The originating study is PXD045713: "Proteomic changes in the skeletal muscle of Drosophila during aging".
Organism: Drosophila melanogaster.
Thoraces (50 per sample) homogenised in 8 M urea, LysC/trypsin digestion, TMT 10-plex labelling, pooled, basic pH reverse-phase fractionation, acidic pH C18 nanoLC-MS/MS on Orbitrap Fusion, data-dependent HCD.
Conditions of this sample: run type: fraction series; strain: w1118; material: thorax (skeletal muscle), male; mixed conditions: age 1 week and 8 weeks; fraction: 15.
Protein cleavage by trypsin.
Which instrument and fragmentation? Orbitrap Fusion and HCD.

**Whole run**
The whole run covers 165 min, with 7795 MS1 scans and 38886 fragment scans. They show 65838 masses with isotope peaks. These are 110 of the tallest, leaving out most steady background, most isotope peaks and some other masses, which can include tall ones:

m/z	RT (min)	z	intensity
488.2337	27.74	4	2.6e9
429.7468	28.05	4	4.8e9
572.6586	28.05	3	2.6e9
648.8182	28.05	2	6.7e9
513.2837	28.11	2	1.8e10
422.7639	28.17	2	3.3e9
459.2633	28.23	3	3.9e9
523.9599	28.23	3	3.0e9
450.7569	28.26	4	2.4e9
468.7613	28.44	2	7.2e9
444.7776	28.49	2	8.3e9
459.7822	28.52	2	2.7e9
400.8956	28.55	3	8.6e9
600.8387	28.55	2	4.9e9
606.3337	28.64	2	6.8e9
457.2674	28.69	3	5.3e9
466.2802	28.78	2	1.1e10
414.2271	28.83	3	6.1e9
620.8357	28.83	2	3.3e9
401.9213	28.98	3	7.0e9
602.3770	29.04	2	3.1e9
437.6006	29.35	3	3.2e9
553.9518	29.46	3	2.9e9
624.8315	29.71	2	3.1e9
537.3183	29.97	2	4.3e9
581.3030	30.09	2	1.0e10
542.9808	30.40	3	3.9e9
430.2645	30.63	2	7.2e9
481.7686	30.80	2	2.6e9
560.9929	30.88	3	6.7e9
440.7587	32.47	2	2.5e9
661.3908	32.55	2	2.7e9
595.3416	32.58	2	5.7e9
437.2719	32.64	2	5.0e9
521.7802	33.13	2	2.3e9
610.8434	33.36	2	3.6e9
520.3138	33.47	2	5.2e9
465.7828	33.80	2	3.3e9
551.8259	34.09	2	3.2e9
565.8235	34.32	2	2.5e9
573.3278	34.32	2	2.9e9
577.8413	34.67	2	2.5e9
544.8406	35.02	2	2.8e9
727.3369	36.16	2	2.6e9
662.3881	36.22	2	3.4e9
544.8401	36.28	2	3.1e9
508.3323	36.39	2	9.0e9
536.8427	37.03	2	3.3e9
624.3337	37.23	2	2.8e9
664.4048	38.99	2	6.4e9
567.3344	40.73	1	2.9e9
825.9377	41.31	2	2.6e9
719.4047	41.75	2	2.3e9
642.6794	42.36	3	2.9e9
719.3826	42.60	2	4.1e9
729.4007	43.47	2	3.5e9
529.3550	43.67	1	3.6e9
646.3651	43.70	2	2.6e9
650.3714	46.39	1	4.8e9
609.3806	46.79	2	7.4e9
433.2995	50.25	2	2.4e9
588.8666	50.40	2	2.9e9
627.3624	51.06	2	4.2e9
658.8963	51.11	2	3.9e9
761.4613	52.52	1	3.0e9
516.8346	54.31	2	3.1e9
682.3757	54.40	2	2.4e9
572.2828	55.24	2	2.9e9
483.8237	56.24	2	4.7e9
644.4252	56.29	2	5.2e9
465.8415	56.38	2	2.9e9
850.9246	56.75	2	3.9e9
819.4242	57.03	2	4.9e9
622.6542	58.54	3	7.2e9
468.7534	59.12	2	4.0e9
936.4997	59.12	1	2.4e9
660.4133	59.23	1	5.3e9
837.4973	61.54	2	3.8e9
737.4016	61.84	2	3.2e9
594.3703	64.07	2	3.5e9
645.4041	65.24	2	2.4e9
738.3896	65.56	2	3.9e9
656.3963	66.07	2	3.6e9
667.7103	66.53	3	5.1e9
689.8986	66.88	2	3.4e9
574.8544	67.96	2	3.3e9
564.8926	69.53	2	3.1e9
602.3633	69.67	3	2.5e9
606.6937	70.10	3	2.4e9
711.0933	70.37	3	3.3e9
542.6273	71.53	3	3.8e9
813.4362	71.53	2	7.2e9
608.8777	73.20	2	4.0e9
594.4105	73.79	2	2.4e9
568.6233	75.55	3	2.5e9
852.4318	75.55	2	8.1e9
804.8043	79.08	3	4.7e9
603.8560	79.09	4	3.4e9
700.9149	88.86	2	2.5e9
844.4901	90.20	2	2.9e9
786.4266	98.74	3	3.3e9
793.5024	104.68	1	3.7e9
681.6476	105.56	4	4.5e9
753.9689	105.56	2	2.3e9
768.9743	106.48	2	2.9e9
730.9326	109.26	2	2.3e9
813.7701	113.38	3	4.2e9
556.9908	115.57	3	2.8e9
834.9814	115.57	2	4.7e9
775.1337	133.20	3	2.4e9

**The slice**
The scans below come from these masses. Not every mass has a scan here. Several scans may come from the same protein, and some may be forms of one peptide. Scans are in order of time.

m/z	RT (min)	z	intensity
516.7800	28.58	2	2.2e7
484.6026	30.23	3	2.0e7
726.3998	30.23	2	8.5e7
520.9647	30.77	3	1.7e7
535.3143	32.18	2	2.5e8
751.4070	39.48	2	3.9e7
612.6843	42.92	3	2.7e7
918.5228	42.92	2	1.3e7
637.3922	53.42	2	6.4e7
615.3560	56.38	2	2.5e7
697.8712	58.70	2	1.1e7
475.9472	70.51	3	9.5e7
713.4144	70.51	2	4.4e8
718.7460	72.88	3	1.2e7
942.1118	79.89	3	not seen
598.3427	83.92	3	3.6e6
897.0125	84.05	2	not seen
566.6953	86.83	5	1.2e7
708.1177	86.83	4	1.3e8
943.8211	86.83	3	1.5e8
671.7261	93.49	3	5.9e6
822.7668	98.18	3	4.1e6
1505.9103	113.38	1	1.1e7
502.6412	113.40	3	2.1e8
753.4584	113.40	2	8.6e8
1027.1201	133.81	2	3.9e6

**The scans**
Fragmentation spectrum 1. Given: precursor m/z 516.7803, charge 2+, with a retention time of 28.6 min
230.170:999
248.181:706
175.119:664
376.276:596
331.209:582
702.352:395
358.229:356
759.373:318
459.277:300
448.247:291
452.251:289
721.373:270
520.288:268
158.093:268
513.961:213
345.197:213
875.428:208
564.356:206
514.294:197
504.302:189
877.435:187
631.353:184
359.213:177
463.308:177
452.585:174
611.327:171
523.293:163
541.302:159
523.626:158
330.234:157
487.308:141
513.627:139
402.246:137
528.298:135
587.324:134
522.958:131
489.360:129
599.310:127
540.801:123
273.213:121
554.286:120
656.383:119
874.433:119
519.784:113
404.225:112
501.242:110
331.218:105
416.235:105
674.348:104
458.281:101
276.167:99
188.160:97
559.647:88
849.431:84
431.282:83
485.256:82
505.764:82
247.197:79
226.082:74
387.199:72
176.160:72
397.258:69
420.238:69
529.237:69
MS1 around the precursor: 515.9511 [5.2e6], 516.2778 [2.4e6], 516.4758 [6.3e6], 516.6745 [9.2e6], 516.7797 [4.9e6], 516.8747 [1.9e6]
Explained peaks:
158.093: y1-NH3
175.119: y1
230.170: tag ion
331.209: y3
331.218: a1
359.213: b1
458.281: b2
587.324: b3
674.348: y6
702.352: b4
759.373: b5
Leading candidate: [TMT6plex]-EVEDGVR
P(correct): 0.95
Next best: none

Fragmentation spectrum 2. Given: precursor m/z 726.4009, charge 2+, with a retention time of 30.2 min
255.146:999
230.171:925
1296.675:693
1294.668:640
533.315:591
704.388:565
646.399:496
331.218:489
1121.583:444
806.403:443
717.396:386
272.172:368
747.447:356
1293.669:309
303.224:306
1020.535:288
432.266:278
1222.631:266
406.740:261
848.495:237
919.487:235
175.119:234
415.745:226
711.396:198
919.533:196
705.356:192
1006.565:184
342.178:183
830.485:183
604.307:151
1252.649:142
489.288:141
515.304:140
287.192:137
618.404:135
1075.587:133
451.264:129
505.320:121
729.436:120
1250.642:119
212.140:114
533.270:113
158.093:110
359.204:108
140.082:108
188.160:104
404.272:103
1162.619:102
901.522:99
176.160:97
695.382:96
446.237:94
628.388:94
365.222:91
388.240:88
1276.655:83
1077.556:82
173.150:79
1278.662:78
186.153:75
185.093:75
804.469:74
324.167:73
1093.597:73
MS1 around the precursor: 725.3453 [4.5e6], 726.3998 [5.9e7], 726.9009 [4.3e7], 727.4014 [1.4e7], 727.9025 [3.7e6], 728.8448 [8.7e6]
Explained peaks:
158.093: y1-NH3
175.119: y1
185.093: int(SP)
230.171: tag ion
255.146: y2-NH3
272.172: y2
303.224: a1
331.218: b1
342.178: y3-NH3
359.204: y3
404.272: a2
432.266: b2
446.237: y4
505.320: a3
515.304: b3-H2O
533.270: y5
533.315: b3
604.307: y6
618.404: a4
628.388: b4-H2O
646.399: b4
705.356: y7
717.396: precursor-H2O++
729.436: b5-H2O
747.447: b5
806.403: y8
830.485: b6-H2O
848.495: b6
901.522: b7-H2O
919.487: y9
919.533: b7
1006.565: b8
1020.535: y10
1075.587: b9-H2O
1093.597: b9
1121.583: y11
1162.619: b10-H2O
Leading candidate: [TMT6plex]-TTTITTASSSPR
P(correct): 0.99
Next best: none

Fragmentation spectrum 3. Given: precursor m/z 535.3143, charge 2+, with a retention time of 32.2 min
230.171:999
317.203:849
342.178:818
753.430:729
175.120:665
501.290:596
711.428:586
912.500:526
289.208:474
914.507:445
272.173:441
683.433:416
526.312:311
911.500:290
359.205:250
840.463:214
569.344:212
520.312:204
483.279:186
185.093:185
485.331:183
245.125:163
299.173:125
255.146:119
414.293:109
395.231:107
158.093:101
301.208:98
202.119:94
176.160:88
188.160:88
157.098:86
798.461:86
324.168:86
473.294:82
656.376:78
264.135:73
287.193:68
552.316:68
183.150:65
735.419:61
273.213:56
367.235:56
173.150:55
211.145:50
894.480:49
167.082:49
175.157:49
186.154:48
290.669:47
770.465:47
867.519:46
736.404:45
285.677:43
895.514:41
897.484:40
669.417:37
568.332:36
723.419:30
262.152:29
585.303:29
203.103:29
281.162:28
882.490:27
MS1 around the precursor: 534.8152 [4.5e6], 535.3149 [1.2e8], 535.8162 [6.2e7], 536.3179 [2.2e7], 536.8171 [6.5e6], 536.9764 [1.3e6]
Explained peaks:
157.098: int(PS-CO)
158.093: y1-NH3
167.082: int(PS-H2O)
175.120: y1
183.150: int(PL-CO)
185.093: int(PS)
211.145: int(PL)
230.171: tag ion
245.125: y2-NH3
262.152: y2
289.208: a1
317.203: b1
342.178: y3-NH3
359.205: y3
395.231: int(PSPL)
473.294: a3
483.279: b3-H2O
501.290: b3
526.312: precursor-H2O++
552.316: y5-NH3
569.344: y5
656.376: y6
683.433: a5
711.428: b5
735.419: y7-H2O
736.404: y7-NH3
753.430: y7
867.519: a7
895.514: b7
Leading candidate: [TMT6plex]-SPSPLPSR
P(correct): 0.99
Next best: none

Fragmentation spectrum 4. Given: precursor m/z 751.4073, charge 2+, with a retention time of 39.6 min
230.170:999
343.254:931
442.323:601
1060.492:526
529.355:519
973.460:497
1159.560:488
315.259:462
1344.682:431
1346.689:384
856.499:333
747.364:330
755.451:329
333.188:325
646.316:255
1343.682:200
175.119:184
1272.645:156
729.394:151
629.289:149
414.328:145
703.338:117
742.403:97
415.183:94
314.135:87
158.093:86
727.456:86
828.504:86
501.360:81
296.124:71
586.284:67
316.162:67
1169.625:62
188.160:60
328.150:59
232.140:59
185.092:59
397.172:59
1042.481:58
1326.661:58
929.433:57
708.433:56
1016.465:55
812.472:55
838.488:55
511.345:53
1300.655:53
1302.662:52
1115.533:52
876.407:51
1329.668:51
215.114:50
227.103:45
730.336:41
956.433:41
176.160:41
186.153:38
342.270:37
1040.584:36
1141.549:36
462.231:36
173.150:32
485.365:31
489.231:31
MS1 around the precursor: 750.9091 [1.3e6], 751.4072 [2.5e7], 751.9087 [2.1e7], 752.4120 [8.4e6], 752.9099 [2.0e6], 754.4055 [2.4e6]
Explained peaks:
158.093: y1-NH3
175.119: y1
185.092: int(SP)
215.114: y2-NH3
227.103: int(PE)
230.170: tag ion
232.140: y2
296.124: int(SPE-H2O)
314.135: int(SPE)
315.259: a1
316.162: y3-NH3
328.150: int(PET)
333.188: y3
343.254: b1
414.328: a2
415.183: int(SPET)
442.323: b2
462.231: y4
501.360: a3
511.345: b3-H2O
529.355: b3
629.289: y6-NH3
646.316: y6
727.456: a5
730.336: y7-NH3
742.403: precursor-H2O++
747.364: y7
755.451: b5
828.504: a6
838.488: b6-H2O
856.499: b6
876.407: y8
956.433: y9-NH3
973.460: y9
1040.584: b8
1042.481: y10-H2O
1060.492: y10
1141.549: y11-H2O
1159.560: y11
1169.625: b9
Leading candidate: [TMT6plex]-LVSPETPSETGR
P(correct): 0.99
Next best: none

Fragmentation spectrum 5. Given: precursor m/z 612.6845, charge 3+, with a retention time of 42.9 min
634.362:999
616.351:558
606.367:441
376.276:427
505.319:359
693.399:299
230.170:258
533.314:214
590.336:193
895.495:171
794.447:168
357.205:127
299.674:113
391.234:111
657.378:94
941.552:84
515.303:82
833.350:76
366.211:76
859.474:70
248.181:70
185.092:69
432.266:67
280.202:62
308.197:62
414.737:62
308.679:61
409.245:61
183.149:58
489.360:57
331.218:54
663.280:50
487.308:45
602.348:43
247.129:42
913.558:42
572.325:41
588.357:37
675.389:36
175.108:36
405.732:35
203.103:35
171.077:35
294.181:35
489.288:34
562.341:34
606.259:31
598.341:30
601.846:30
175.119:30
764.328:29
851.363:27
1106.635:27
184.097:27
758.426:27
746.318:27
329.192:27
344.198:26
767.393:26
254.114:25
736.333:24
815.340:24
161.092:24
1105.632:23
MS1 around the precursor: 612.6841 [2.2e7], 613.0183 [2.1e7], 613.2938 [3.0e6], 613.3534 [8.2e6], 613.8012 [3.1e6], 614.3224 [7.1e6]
Explained peaks:
175.108: int(TT-CO)
185.092: int(TT-H2O)
203.103: int(TT)
230.170: tag ion
308.197: int(PPI)
331.218: b1
376.276: y1
409.245: int(TPPI)
432.266: b2
487.308: y2-H2O
505.319: y2
515.303: b3-H2O
533.314: b3
588.357: y3-H2O
601.846: y9++
602.348: y9++ isotope
606.367: y3
616.351: b4-H2O
634.362: b4
675.389: y4-H2O
693.399: y4
794.447: y5
895.495: y6
913.558: a7
941.552: b7
1105.632: y8
1106.635: y8 isotope
Leading candidate: [TMT6plex]-TTTTPPITTSTEK[TMT6plex]
P(correct): 0.99
Next best: none

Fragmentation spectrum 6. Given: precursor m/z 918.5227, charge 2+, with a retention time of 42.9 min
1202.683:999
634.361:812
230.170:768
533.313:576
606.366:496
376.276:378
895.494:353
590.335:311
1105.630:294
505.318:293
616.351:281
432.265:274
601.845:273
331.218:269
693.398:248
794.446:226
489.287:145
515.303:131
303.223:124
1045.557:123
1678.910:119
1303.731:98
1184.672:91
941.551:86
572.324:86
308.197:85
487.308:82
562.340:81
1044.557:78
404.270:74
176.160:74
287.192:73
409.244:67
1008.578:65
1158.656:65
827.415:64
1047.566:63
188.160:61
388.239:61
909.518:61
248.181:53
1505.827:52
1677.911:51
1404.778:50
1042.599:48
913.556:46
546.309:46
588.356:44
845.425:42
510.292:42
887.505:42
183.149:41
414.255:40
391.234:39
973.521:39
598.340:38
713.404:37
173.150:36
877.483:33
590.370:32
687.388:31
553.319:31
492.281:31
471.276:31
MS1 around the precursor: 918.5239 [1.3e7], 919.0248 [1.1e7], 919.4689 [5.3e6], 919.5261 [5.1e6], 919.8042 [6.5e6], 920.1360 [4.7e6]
The same neutral mass as scan 5, at another charge and at about the same time. Recurring here: that scan's y1, y2, y3, y4, y5, y6, y8 and y9++.
Explained peaks:
230.170: tag ion
303.223: a1
308.197: int(PPI)
331.218: b1
376.276: y1
404.270: a2
409.244: int(TPPI)
414.255: b2-H2O
432.265: b2
487.308: y2-H2O
505.318: y2
510.292: int(PPITT)
515.303: b3-H2O
533.313: b3
553.319: y8++
588.356: y3-H2O
601.845: y9++
606.366: y3
616.351: b4-H2O
634.361: b4
693.398: y4
713.404: b5-H2O
794.446: y5
877.483: y6-H2O
895.494: y6
909.518: precursor-H2O++
913.556: a7
941.551: b7
1008.578: y7
1042.599: b8
1105.630: y8
1184.672: y9-H2O
1202.683: y9
1303.731: y10
1404.778: y11
1505.827: y12
Leading candidate: [TMT6plex]-TTTTPPITTSTEK[TMT6plex]
P(correct): 0.99
Next best: none

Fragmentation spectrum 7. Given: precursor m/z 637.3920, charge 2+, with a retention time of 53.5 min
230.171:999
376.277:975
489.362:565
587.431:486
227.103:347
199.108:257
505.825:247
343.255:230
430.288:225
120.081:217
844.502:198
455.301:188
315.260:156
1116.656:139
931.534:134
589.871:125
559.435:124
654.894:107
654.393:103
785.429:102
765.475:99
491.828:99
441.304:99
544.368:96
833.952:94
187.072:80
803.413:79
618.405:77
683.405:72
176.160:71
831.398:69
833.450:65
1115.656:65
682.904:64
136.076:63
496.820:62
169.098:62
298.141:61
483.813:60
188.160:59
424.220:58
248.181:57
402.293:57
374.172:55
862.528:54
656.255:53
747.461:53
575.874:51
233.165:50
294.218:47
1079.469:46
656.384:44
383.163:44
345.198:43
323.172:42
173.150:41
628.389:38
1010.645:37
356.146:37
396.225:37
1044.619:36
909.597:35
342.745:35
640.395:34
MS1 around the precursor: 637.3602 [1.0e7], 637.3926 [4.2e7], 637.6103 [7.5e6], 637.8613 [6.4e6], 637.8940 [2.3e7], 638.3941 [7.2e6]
Explained peaks:
230.171: tag ion
315.260: a1
343.255: b1
356.146: int(PEE)
376.277: y1
402.293: a2
430.288: b2
489.362: y2
618.405: y3
628.389: precursor-H2O++
656.384: b4
785.429: b5
844.502: y5
931.534: y6
Leading candidate: [TMT6plex]-LSPEEIK[TMT6plex]
P(correct): 0.30
Next best: [TMT6plex]-ISPEEIK[TMT6plex] 0.30; [TMT6plex]-LSPEELK[TMT6plex] 0.30

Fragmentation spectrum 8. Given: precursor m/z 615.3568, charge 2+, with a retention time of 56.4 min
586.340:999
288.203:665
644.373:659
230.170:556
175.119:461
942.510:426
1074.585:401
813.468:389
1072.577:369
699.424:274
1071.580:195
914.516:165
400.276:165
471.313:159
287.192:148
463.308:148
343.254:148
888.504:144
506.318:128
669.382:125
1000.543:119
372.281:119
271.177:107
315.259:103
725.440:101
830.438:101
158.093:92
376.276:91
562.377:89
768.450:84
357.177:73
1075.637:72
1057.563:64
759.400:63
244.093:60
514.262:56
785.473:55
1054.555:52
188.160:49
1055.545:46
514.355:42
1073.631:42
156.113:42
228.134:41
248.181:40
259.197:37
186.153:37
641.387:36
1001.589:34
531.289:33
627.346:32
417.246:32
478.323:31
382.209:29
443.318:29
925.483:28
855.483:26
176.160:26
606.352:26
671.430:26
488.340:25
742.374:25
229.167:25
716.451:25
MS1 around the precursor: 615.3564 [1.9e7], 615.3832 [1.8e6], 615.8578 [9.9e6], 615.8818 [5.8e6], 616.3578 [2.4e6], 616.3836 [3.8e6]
Explained peaks:
158.093: y1-NH3
175.119: y1
228.134: int(LN)
230.170: tag ion
244.093: int(NE)
259.197: a1
271.177: y2-NH3
287.192: b1
288.203: y2
357.177: int(LNE)
372.281: a2
400.276: b2
417.246: y3
443.318: a3
471.313: b3
514.262: y4-NH3
531.289: y4
586.340: b4
606.352: precursor-H2O++
627.346: y5-NH3
644.373: y5
671.430: a5
699.424: b5
742.374: y6-NH3
759.400: y6
785.473: a6
813.468: b6
830.438: y7
914.516: a7
925.483: b7-NH3
942.510: b7
Leading candidate: [TMT6plex]-GLADLNEIR
P(correct): 0.99
Next best: none

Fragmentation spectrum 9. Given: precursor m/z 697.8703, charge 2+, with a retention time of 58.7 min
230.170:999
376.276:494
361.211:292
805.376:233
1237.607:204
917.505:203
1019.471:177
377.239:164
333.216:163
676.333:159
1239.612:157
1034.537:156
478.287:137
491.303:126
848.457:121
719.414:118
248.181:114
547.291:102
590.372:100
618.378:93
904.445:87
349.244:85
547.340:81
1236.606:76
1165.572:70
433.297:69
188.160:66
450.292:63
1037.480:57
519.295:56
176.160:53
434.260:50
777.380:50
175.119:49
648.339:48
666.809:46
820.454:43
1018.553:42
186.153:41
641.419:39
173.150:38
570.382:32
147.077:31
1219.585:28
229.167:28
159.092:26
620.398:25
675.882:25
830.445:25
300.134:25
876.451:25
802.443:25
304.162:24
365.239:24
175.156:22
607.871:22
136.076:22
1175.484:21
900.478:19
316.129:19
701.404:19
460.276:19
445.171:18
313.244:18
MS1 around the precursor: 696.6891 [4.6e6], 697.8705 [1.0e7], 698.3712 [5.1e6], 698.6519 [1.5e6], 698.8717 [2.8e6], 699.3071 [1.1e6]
Explained peaks:
159.092: Imm-W
230.170: tag ion
316.129: int(WE)
333.216: a1
361.211: b1
376.276: y1
445.171: int(WEE)
491.303: y2
519.295: a2
547.291: b2
590.372: y3
648.339: a3
676.333: b3
701.404: y4-H2O
719.414: y4
777.380: a4
805.376: b4
830.445: y5-H2O
848.457: y5
876.451: a5
904.445: b5
1019.471: b6
1034.537: y6
Leading candidate: [TMT6plex]-MWEEVDK[TMT6plex]
P(correct): 0.99
Next best: none

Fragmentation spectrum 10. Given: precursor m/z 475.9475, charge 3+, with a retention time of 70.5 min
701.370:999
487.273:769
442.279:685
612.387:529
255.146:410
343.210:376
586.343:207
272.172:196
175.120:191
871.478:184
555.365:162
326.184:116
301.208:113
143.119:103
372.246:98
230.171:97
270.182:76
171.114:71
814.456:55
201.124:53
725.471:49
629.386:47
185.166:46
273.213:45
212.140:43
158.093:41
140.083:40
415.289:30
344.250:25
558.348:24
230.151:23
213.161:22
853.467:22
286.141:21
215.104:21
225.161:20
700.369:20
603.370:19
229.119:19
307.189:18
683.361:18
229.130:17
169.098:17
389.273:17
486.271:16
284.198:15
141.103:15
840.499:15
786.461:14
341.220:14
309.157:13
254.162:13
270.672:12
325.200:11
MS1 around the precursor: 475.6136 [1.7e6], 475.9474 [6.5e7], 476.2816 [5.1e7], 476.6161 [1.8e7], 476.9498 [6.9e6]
Explained peaks:
141.103: int(AP-CO)
143.119: int(LG-CO)
158.093: y1-NH3
169.098: int(AP)
171.114: int(LG)
175.120: y1
185.166: int(LV-CO)
201.124: int(DL-CO)
213.161: int(LV)
215.104: int(DV)
229.119: int(DL)
230.171: tag ion
254.162: y2-H2O
255.146: y2-NH3
270.182: int(GLV)
272.172: y2
273.213: a1
284.198: int(LGL)
286.141: int(ADV)
301.208: b1
325.200: y3-H2O
326.184: y3-NH3
341.220: int(GLVA)
343.210: y3
344.250: a2
372.246: b2
442.279: y4
487.273: b3
555.365: y5
558.348: a4
586.343: b4
612.387: y6
683.361: b5-H2O
701.370: b5
725.471: y7
786.461: a6
814.456: b6
840.499: y8
853.467: b7-H2O
871.478: b7
Leading candidate: [TMT6plex]-AADVDLGLVAPR
P(correct): 0.99
Next best: none

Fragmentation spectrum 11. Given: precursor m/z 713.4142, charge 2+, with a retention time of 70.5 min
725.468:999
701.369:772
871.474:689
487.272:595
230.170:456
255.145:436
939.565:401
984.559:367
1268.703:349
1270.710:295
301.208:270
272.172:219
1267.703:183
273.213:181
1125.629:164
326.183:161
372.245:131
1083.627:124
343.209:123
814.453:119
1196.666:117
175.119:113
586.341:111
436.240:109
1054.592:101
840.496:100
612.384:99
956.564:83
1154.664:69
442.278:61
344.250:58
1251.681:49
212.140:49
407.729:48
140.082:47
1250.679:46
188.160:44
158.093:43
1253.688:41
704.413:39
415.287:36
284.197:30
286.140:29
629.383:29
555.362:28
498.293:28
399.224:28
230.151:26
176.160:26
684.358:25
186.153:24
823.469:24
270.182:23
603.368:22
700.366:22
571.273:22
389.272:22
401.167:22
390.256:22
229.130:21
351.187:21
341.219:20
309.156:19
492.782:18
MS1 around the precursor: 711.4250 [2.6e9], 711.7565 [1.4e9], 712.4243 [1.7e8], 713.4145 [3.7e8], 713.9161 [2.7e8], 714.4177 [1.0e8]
Same neutral mass as scan 10, at another charge and at about the same time. Shared peaks include that scan's y1, y2, y3, y4, y5, y6, y7 and y8.
Explained peaks:
158.093: y1-NH3
175.119: y1
230.170: tag ion
255.145: y2-NH3
270.182: int(GLV)
272.172: y2
273.213: a1
284.197: int(LGL)
286.140: int(ADV)
301.208: b1
326.183: y3-NH3
341.219: int(GLVA)
343.209: y3
344.250: a2
372.245: b2
399.224: int(DLGL)
401.167: int(ADVD)
442.278: y4
487.272: b3
555.362: y5
586.341: b4
612.384: y6
701.369: b5
704.413: precursor-H2O++
725.468: y7
814.453: b6
823.469: y8-NH3
840.496: y8
871.474: b7
939.565: y9
956.564: a8
984.559: b8
1054.592: y10
1083.627: b9
1125.629: y11
1154.664: b10
Leading candidate: [TMT6plex]-AADVDLGLVAPR
P(correct): 0.99
Next best: none

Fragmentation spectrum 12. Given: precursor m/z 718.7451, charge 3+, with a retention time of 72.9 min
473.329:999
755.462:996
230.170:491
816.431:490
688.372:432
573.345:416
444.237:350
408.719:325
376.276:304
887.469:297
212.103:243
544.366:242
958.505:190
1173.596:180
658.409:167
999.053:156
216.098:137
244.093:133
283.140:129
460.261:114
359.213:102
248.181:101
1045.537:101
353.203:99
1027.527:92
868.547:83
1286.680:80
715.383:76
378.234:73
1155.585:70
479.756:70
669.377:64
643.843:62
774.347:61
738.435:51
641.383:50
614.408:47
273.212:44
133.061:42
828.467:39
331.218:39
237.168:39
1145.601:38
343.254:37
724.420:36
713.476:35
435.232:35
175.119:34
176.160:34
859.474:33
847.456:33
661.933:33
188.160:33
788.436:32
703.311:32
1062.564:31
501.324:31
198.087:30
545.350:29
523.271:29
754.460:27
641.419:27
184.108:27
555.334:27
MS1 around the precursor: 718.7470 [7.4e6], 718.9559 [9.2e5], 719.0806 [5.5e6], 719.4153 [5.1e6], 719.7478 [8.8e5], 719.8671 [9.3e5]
Explained peaks:
184.108: int(PN-CO)
198.087: int(SQ-H2O)
212.103: int(PN)
216.098: int(SQ)
230.170: tag ion
237.168: y2++
283.140: int(PNA)
331.218: a1
359.213: b1
376.276: y1
378.234: y5++
460.261: b2
473.329: y2
544.366: y3
545.350: a3
555.334: b3-H2O
573.345: b3
641.383: y4-NH3
658.409: y4
669.377: b4-H2O
738.435: y5-NH3
755.462: y5
868.547: y6
1027.527: b8-NH3
1155.585: b9-NH3
Leading candidate: [TMT6plex]-ETLNQAASQLLPNAPK[TMT6plex] at M+1
P(correct): 0.90
Next best: none

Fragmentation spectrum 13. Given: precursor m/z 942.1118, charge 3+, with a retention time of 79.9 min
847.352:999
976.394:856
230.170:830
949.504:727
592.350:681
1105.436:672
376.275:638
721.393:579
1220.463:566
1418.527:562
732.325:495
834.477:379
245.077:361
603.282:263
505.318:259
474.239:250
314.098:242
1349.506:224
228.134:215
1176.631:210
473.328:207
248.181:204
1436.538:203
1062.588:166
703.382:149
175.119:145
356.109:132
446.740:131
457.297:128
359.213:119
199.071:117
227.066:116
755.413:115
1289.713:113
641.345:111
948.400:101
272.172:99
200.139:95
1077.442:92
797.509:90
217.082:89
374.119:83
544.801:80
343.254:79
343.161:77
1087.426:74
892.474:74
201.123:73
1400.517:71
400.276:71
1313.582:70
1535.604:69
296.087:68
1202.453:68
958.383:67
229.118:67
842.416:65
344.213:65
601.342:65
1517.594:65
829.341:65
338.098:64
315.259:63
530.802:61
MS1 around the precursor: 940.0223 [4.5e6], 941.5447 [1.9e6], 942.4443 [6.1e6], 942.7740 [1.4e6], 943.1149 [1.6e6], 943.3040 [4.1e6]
Explained peaks:
199.071: int(ES-H2O)
200.139: int(LN-CO)
201.123: int(ID-CO)
217.082: int(ES)
227.066: int(DE-H2O)
228.134: int(LN)
229.118: int(ID)
230.170: tag ion
245.077: int(DE)
343.161: int(NID)
356.109: int(DEE-H2O)
359.213: b1
374.119: int(DEE)
376.275: y1
474.239: b2
505.318: y2
592.350: y3
603.282: b3
703.382: y4-H2O
721.393: y4
732.325: b4
829.341: b5-H2O
834.477: y5
847.352: b5
948.400: a6
949.504: y6
958.383: b6-H2O
976.394: b6
1062.588: y7
1077.442: a7
1087.426: b7-H2O
1105.436: b7
1176.631: y8
1202.453: b8-H2O
1220.463: b8
1289.713: y9
1349.506: b9
1418.527: b10-H2O
1436.538: b10
1517.594: b11-H2O
1535.604: b11
Leading candidate: [TMT6plex]-EDEEDEEDESVLNIDIESEK[TMT6plex]
P(correct): 0.99
Next best: none

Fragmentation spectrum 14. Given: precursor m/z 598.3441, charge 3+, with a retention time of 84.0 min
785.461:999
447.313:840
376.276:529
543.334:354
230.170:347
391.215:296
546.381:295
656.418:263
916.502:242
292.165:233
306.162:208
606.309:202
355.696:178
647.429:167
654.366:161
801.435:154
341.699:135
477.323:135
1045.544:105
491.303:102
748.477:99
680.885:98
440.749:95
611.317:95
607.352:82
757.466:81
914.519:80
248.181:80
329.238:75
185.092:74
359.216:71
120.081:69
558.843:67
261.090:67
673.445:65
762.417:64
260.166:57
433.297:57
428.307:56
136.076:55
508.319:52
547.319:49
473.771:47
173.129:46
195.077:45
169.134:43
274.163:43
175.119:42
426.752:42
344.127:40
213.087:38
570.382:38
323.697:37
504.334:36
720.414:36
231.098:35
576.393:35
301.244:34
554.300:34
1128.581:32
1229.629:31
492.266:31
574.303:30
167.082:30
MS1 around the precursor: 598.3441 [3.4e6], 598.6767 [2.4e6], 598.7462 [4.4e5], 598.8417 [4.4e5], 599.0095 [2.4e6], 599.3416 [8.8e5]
Explained peaks:
213.087: int(ET-H2O)
230.170: tag ion
231.098: int(ET)
261.090: int(EM)
301.244: a1
329.238: b1
376.276: y1
428.307: b2
447.313: y2
543.334: b3
546.381: y3
647.429: y4
656.418: b4
748.477: y5
757.466: a5
785.461: b5
916.502: b6
1045.544: b7
1128.581: b8-H2O
1229.629: b9-H2O
Leading candidate: [TMT6plex]-VVDLEMETTVAK[TMT6plex]
P(correct): 0.99
Next best: none

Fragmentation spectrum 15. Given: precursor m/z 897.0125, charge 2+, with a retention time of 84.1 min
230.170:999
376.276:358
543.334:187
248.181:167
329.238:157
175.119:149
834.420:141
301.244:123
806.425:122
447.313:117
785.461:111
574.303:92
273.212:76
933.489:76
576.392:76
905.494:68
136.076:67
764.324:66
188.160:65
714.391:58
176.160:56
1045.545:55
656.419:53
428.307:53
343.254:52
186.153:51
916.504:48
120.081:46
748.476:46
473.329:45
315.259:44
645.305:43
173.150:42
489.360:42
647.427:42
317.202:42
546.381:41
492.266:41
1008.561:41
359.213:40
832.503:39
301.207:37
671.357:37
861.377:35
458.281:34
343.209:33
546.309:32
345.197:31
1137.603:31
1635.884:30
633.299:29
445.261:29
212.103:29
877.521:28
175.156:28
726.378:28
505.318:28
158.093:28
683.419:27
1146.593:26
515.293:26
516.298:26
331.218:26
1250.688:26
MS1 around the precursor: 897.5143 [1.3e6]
The same neutral mass as scan 14, in a different charge state and at about the same time. Shared peaks include that scan's b5, b6, b7, y1, y2, y3, y4 and y5.
Explained peaks:
230.170: tag ion
301.244: a1
329.238: b1
376.276: y1
428.307: b2
447.313: y2
543.334: b3
546.381: y3
647.427: y4
656.419: b4
748.476: y5
785.461: b5
877.521: y6
916.504: b6
1008.561: y7
1045.545: b7
1137.603: y8
1146.593: b8
1250.688: y9
Leading candidate: [TMT6plex]-VVDLEMETTVAK[TMT6plex]
P(correct): 0.99
Next best: none

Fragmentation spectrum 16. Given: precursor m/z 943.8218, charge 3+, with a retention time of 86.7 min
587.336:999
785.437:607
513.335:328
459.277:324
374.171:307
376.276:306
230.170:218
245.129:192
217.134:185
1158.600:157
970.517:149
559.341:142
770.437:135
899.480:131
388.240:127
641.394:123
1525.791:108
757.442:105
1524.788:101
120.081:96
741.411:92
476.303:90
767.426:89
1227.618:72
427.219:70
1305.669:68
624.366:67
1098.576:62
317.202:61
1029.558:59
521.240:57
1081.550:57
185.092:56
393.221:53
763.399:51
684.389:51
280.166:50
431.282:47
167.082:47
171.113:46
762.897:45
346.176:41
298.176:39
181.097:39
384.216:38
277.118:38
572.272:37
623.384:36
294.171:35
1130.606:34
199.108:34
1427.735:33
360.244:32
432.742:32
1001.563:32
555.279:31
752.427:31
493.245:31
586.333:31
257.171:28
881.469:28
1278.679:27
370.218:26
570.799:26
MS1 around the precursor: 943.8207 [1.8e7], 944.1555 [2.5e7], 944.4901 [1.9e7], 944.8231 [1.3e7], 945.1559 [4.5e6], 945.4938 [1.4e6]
Explained peaks:
120.081: Imm-F
167.082: int(PS-H2O)
171.113: int(PT-CO)
181.097: int(PT-H2O)
185.092: int(PS)
199.108: int(PT)
217.134: int(PF-CO)
230.170: tag ion
245.129: int(PF)
257.171: y2++
277.118: int(FE)
280.166: int(PSL-H2O)
298.176: int(PSL)
317.202: b1
346.176: int(TPF)
360.244: a2
374.171: int(PFE)
376.276: y1
388.240: b2
427.219: int(PSLE)
431.282: a3
459.277: b3
513.335: y2
521.240: int(PFEF)
555.279: int(PSLEQ)
559.341: a4
572.272: int(PTPFE)
587.336: b4
623.384: y3-H2O
624.366: y3-NH3
641.394: y3
684.389: b5
752.427: y4-H2O
757.442: a6
762.897: y11++
763.399: y11++ isotope
767.426: b6-H2O
770.437: y4
785.437: b6
881.469: y5-H2O
899.480: y5
970.517: y6
1001.563: a8
1029.558: b8
1081.550: y7-NH3
1098.576: y7
1130.606: a9
1158.600: b9
1227.618: y8
1305.669: b10
1427.735: y10
1524.788: y11
1525.791: y11 isotope
Leading candidate: [TMT6plex]-SAAQPTPFEFPSLEQAEEQHK[TMT6plex]
P(correct): 0.99
Next best: none

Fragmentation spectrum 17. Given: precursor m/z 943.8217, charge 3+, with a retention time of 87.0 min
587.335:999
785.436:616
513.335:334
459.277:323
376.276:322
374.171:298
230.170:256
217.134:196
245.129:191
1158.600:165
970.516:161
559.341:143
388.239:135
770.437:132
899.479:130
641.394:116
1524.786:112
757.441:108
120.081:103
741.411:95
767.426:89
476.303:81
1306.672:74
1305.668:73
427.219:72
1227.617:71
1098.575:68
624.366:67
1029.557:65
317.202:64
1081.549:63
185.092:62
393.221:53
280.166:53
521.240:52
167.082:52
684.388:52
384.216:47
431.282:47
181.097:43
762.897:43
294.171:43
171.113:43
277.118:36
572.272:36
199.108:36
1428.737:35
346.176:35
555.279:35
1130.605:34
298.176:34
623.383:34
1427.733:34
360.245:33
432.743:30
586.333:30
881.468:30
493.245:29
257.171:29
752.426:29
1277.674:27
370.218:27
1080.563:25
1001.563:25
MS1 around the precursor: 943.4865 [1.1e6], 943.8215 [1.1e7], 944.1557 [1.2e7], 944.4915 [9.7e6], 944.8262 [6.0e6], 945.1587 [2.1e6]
Same precursor as scan 16 and at about the same time. Shared peaks include that scan's y4, y5, y6, y7, y8, y10, y11 and y11++.
Explained peaks:
120.081: Imm-F
167.082: int(PS-H2O)
171.113: int(PT-CO)
181.097: int(PT-H2O)
185.092: int(PS)
199.108: int(PT)
217.134: int(PF-CO)
230.170: tag ion
245.129: int(PF)
257.171: y2++
277.118: int(FE)
280.166: int(PSL-H2O)
298.176: int(PSL)
317.202: b1
346.176: int(TPF)
360.245: a2
374.171: int(PFE)
376.276: y1
388.239: b2
427.219: int(PSLE)
431.282: a3
459.277: b3
513.335: y2
521.240: int(PFEF)
555.279: int(PSLEQ)
559.341: a4
572.272: int(PTPFE)
587.335: b4
623.383: y3-H2O
624.366: y3-NH3
641.394: y3
684.388: b5
752.426: y4-H2O
757.441: a6
762.897: y11++
767.426: b6-H2O
770.437: y4
785.436: b6
881.468: y5-H2O
899.479: y5
970.516: y6
1001.563: a8
1029.557: b8
1080.563: y7-H2O
1081.549: y7-NH3
1098.575: y7
1130.605: a9
1158.600: b9
1227.617: y8
1277.674: a10
1305.668: b10
1306.672: b10 isotope
1427.733: y10
1428.737: y10 isotope
1524.786: y11
Leading candidate: [TMT6plex]-SAAQPTPFEFPSLEQAEEQHK[TMT6plex]
P(correct): 0.99
Next best: none

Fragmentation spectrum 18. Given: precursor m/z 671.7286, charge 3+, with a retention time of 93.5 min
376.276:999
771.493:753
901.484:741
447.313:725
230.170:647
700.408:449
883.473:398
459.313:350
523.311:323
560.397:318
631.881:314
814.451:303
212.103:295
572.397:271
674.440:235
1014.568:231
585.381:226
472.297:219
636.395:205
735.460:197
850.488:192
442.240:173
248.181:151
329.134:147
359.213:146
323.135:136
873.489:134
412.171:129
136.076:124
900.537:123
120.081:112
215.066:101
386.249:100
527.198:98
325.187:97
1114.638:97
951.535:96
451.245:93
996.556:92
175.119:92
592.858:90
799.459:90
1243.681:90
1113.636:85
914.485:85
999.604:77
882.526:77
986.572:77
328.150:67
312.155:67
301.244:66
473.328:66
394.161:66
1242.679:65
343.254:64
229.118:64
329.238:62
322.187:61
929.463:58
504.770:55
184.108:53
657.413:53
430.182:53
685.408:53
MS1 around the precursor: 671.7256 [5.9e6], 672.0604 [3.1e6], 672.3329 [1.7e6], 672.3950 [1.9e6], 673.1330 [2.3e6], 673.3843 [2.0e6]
Explained peaks:
184.108: int(PN-CO)
212.103: int(PN)
229.118: int(LD)
230.170: tag ion
325.187: int(PNL)
359.213: b1
376.276: y1
386.249: y5++
447.313: y2
472.297: b2
560.397: y3
585.381: b3
657.413: y4-NH3
674.440: y4
700.408: b4
771.493: y5
814.451: b5
873.489: a6
882.526: y6-H2O
883.473: b6-H2O
900.537: y6
901.484: b6
986.572: a7
996.556: b7-H2O
999.604: y7
1014.568: b7
1113.636: b8
1114.638: b8 isotope
1242.679: b9
1243.681: b9 isotope
Leading candidate: [TMT6plex]-ELLDNSIVEPNLAK[TMT6plex]
P(correct): 0.99
Next best: none

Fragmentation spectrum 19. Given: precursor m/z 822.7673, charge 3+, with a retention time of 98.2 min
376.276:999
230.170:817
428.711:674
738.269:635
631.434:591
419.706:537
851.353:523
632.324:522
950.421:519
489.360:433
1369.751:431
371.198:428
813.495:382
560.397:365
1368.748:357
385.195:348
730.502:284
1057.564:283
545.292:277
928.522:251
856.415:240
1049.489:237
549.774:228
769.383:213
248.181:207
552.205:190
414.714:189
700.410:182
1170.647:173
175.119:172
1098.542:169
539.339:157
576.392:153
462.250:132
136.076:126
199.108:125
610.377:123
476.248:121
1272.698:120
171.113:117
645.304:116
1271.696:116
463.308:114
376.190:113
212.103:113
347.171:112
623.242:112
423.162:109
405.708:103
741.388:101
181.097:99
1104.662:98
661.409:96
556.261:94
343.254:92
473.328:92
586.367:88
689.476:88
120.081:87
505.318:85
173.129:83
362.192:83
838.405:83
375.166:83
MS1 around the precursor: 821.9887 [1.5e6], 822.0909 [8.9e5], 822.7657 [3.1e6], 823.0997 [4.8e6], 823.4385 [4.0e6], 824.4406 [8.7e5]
Explained peaks:
175.119: y1
230.170: tag ion
376.190: b4-H2O++
385.195: b4++
419.706: b5-H2O++
428.711: b5++
476.248: b6-H2O++
545.292: b2
549.774: b7++
556.261: int(PTLED)
586.367: y5
632.324: b3
700.410: y6
741.388: a4
769.383: b4
813.495: y7
838.405: b5-H2O
856.415: b5
928.522: y8
1057.564: y9
1098.542: b7
1170.647: y10
1271.696: y11
1272.698: y11 isotope
1368.748: y12
1369.751: y12 isotope
Leading candidate: [TMT6plex]-WESHSLEPTLEDINLQLGR
P(correct): 0.99
Next best: none

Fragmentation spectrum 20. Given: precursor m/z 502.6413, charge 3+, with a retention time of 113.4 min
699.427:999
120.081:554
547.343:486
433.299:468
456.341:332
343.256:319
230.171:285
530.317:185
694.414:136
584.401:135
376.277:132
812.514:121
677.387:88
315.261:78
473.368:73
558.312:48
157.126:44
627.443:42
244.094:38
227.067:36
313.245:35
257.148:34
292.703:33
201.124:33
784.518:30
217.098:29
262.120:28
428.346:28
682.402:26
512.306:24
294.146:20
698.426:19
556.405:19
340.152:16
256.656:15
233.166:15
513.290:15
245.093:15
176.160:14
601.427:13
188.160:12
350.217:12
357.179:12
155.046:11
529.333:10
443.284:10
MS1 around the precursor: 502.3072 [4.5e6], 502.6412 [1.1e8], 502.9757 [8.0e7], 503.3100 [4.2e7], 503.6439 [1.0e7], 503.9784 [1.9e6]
Explained peaks:
120.081: Imm-F
230.171: tag ion
244.094: int(QD)
262.120: int(FN)
315.261: a1
343.256: b1
357.179: int(LQD)
376.277: y1
428.346: a2
433.299: y2
456.341: b2
529.333: y3-H2O
530.317: y3-NH3
547.343: y3
556.405: a3
584.401: b3
677.387: y4-NH3
682.402: b4-NH3
694.414: y4
699.427: b4
784.518: a5
812.514: b5
Leading candidate: [TMT6plex]-LLQDLFNGK[TMT6plex]
P(correct): 0.99
Next best: none

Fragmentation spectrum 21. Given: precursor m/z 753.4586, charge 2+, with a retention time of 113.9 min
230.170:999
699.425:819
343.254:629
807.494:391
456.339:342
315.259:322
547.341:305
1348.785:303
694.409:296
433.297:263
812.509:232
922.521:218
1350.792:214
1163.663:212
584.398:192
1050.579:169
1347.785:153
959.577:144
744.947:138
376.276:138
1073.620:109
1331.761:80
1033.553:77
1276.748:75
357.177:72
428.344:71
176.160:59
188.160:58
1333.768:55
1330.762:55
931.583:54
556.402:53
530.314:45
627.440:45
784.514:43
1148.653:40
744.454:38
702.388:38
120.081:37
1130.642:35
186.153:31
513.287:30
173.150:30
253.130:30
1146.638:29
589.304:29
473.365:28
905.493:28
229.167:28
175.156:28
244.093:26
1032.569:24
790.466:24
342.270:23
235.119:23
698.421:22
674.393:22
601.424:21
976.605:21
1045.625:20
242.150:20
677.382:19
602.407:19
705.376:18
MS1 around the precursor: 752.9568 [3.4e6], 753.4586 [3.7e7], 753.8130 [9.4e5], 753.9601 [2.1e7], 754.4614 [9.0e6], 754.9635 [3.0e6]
Same neutral mass as scan 20, at another charge. The peaks in common include that scan's b2, b3, b4, b5, y1, y2, y3 and y4.
Explained peaks:
120.081: Imm-F
230.170: tag ion
242.150: int(LQ)
244.093: int(QD)
315.259: a1
343.254: b1
357.177: int(LQD)
376.276: y1
428.344: a2
433.297: y2
456.339: b2
530.314: y3-NH3
547.341: y3
556.402: a3
584.398: b3
677.382: y4-NH3
694.409: y4
699.425: b4
744.454: precursor-H2O++
744.947: precursor-NH3++
784.514: a5
790.466: y5-NH3
807.494: y5
812.509: b5
905.493: y6-NH3
922.521: y6
931.583: a6
959.577: b6
1032.569: y7-H2O
1033.553: y7-NH3
1045.625: a7
1050.579: y7
1073.620: b7
1130.642: b8
1146.638: y8-NH3
1163.663: y8
Leading candidate: [TMT6plex]-LLQDLFNGK[TMT6plex]
P(correct): 0.99
Next best: none

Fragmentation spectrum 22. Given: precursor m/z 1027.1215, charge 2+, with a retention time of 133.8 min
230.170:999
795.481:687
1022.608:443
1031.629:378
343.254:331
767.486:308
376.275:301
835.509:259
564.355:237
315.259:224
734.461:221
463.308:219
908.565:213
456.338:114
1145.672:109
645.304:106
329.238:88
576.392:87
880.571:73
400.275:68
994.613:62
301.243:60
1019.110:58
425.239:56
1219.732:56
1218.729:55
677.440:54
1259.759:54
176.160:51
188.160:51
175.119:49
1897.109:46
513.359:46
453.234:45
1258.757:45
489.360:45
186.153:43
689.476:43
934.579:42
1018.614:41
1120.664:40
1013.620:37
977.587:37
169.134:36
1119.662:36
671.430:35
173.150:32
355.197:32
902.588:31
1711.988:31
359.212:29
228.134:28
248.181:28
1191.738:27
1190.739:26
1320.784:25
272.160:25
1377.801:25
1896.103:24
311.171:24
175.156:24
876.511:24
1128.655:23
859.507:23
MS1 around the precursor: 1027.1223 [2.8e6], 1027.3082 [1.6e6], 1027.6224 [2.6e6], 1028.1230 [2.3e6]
Explained peaks:
230.170: tag ion
315.259: a1
343.254: b1
376.275: y1
456.338: b2
463.308: y2
576.392: y3
689.476: y4
795.481: b5
908.565: b6
1018.614: precursor-NH3++
1019.110: precursor-NH3++ isotope
1128.655: y8-NH3
1258.757: y9
1259.759: y9 isotope
Leading candidate: [TMT6plex]-LLAHMIQDGRLLSK[TMT6plex]
P(correct): 0.65
Next best: [TMT6plex]-LLAHMQIDGRLLSK[TMT6plex] 0.10; other 0.25

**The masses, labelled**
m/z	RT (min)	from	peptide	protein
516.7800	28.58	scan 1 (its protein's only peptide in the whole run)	[TMT6plex]-EVEDGVR	Lmpt (rests on one peptide)
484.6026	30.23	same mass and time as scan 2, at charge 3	[TMT6plex]-TTTITTASSSPR	mindy3
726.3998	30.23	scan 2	[TMT6plex]-TTTITTASSSPR	mindy3
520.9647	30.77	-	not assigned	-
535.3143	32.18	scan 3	[TMT6plex]-SPSPLPSR	Uncharacterized protein, isoform M (M9PF57)
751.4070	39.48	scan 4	[TMT6plex]-LVSPETPSETGR	mindy3
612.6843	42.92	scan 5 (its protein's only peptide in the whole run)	[TMT6plex]-TTTTPPITTSTEK[TMT6plex]	vsg (rests on one peptide)
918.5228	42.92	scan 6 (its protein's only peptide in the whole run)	[TMT6plex]-TTTTPPITTSTEK[TMT6plex]	vsg (rests on one peptide)
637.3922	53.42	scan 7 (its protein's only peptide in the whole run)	[TMT6plex]-LSPEEIK[TMT6plex] (I or L uncertain)	Sec8 (rests on one peptide)
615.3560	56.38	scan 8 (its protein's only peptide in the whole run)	[TMT6plex]-GLADLNEIR	Dys (rests on one peptide)
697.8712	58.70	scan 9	[TMT6plex]-MWEEVDK[TMT6plex]	Ciz1
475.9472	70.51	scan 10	[TMT6plex]-AADVDLGLVAPR	Uncharacterized protein, isoform M (M9PF57)
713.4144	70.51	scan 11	[TMT6plex]-AADVDLGLVAPR	Uncharacterized protein, isoform M (M9PF57)
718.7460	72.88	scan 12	[TMT6plex]-ETLNQAASQLLPNAPK[TMT6plex] at M+1	-
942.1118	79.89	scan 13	[TMT6plex]-EDEEDEEDESVLNIDIESEK[TMT6plex]	Ciz1
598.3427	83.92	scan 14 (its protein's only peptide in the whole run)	[TMT6plex]-VVDLEMETTVAK[TMT6plex]	Cyp12d1-d (or a close relative) (rests on one peptide)
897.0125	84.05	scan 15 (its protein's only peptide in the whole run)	[TMT6plex]-VVDLEMETTVAK[TMT6plex]	Cyp12d1-d (or a close relative) (rests on one peptide)
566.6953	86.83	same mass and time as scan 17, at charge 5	[TMT6plex]-SAAQPTPFEFPSLEQAEEQHK[TMT6plex]	Uncharacterized protein, isoform M (M9PF57)
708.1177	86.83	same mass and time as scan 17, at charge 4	[TMT6plex]-SAAQPTPFEFPSLEQAEEQHK[TMT6plex]	Uncharacterized protein, isoform M (M9PF57)
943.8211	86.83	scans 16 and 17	[TMT6plex]-SAAQPTPFEFPSLEQAEEQHK[TMT6plex]	Uncharacterized protein, isoform M (M9PF57)
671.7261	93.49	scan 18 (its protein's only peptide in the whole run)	[TMT6plex]-ELLDNSIVEPNLAK[TMT6plex]	wfs1 (rests on one peptide)
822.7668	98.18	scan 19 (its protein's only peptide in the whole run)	[TMT6plex]-WESHSLEPTLEDINLQLGR	Mrp4 (rests on one peptide)
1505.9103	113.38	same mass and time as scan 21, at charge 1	[TMT6plex]-LLQDLFNGK[TMT6plex]	Hsc70-4
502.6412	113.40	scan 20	[TMT6plex]-LLQDLFNGK[TMT6plex]	Hsc70-4
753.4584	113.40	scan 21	[TMT6plex]-LLQDLFNGK[TMT6plex]	Hsc70-4
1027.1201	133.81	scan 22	[TMT6plex]-LLAHMIQDGRLLSK[TMT6plex] (uncertain)	-

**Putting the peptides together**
- Scans 2 and 4: 2 peptides of Ubiquitin carboxyl-terminal hydrolase MINDY-3 homolog (mindy3, Q9VWN5). These scans cover residues 47-58 and 414-425 of its 560 residues.
- Scans 3, 10, 11, 16 and 17: 3 peptides of Uncharacterized protein, isoform M (CG8154, M9PF57). These scans cover residues 239-250, 966-973 and 1050-1070 of its 1385 residues.
- Scans 9 and 13: 2 peptides of Ciz1 zinc finger protein, isoform A (Ciz1, Q9VT61). These scans cover residues 774-780 and 796-815 of its 919 residues.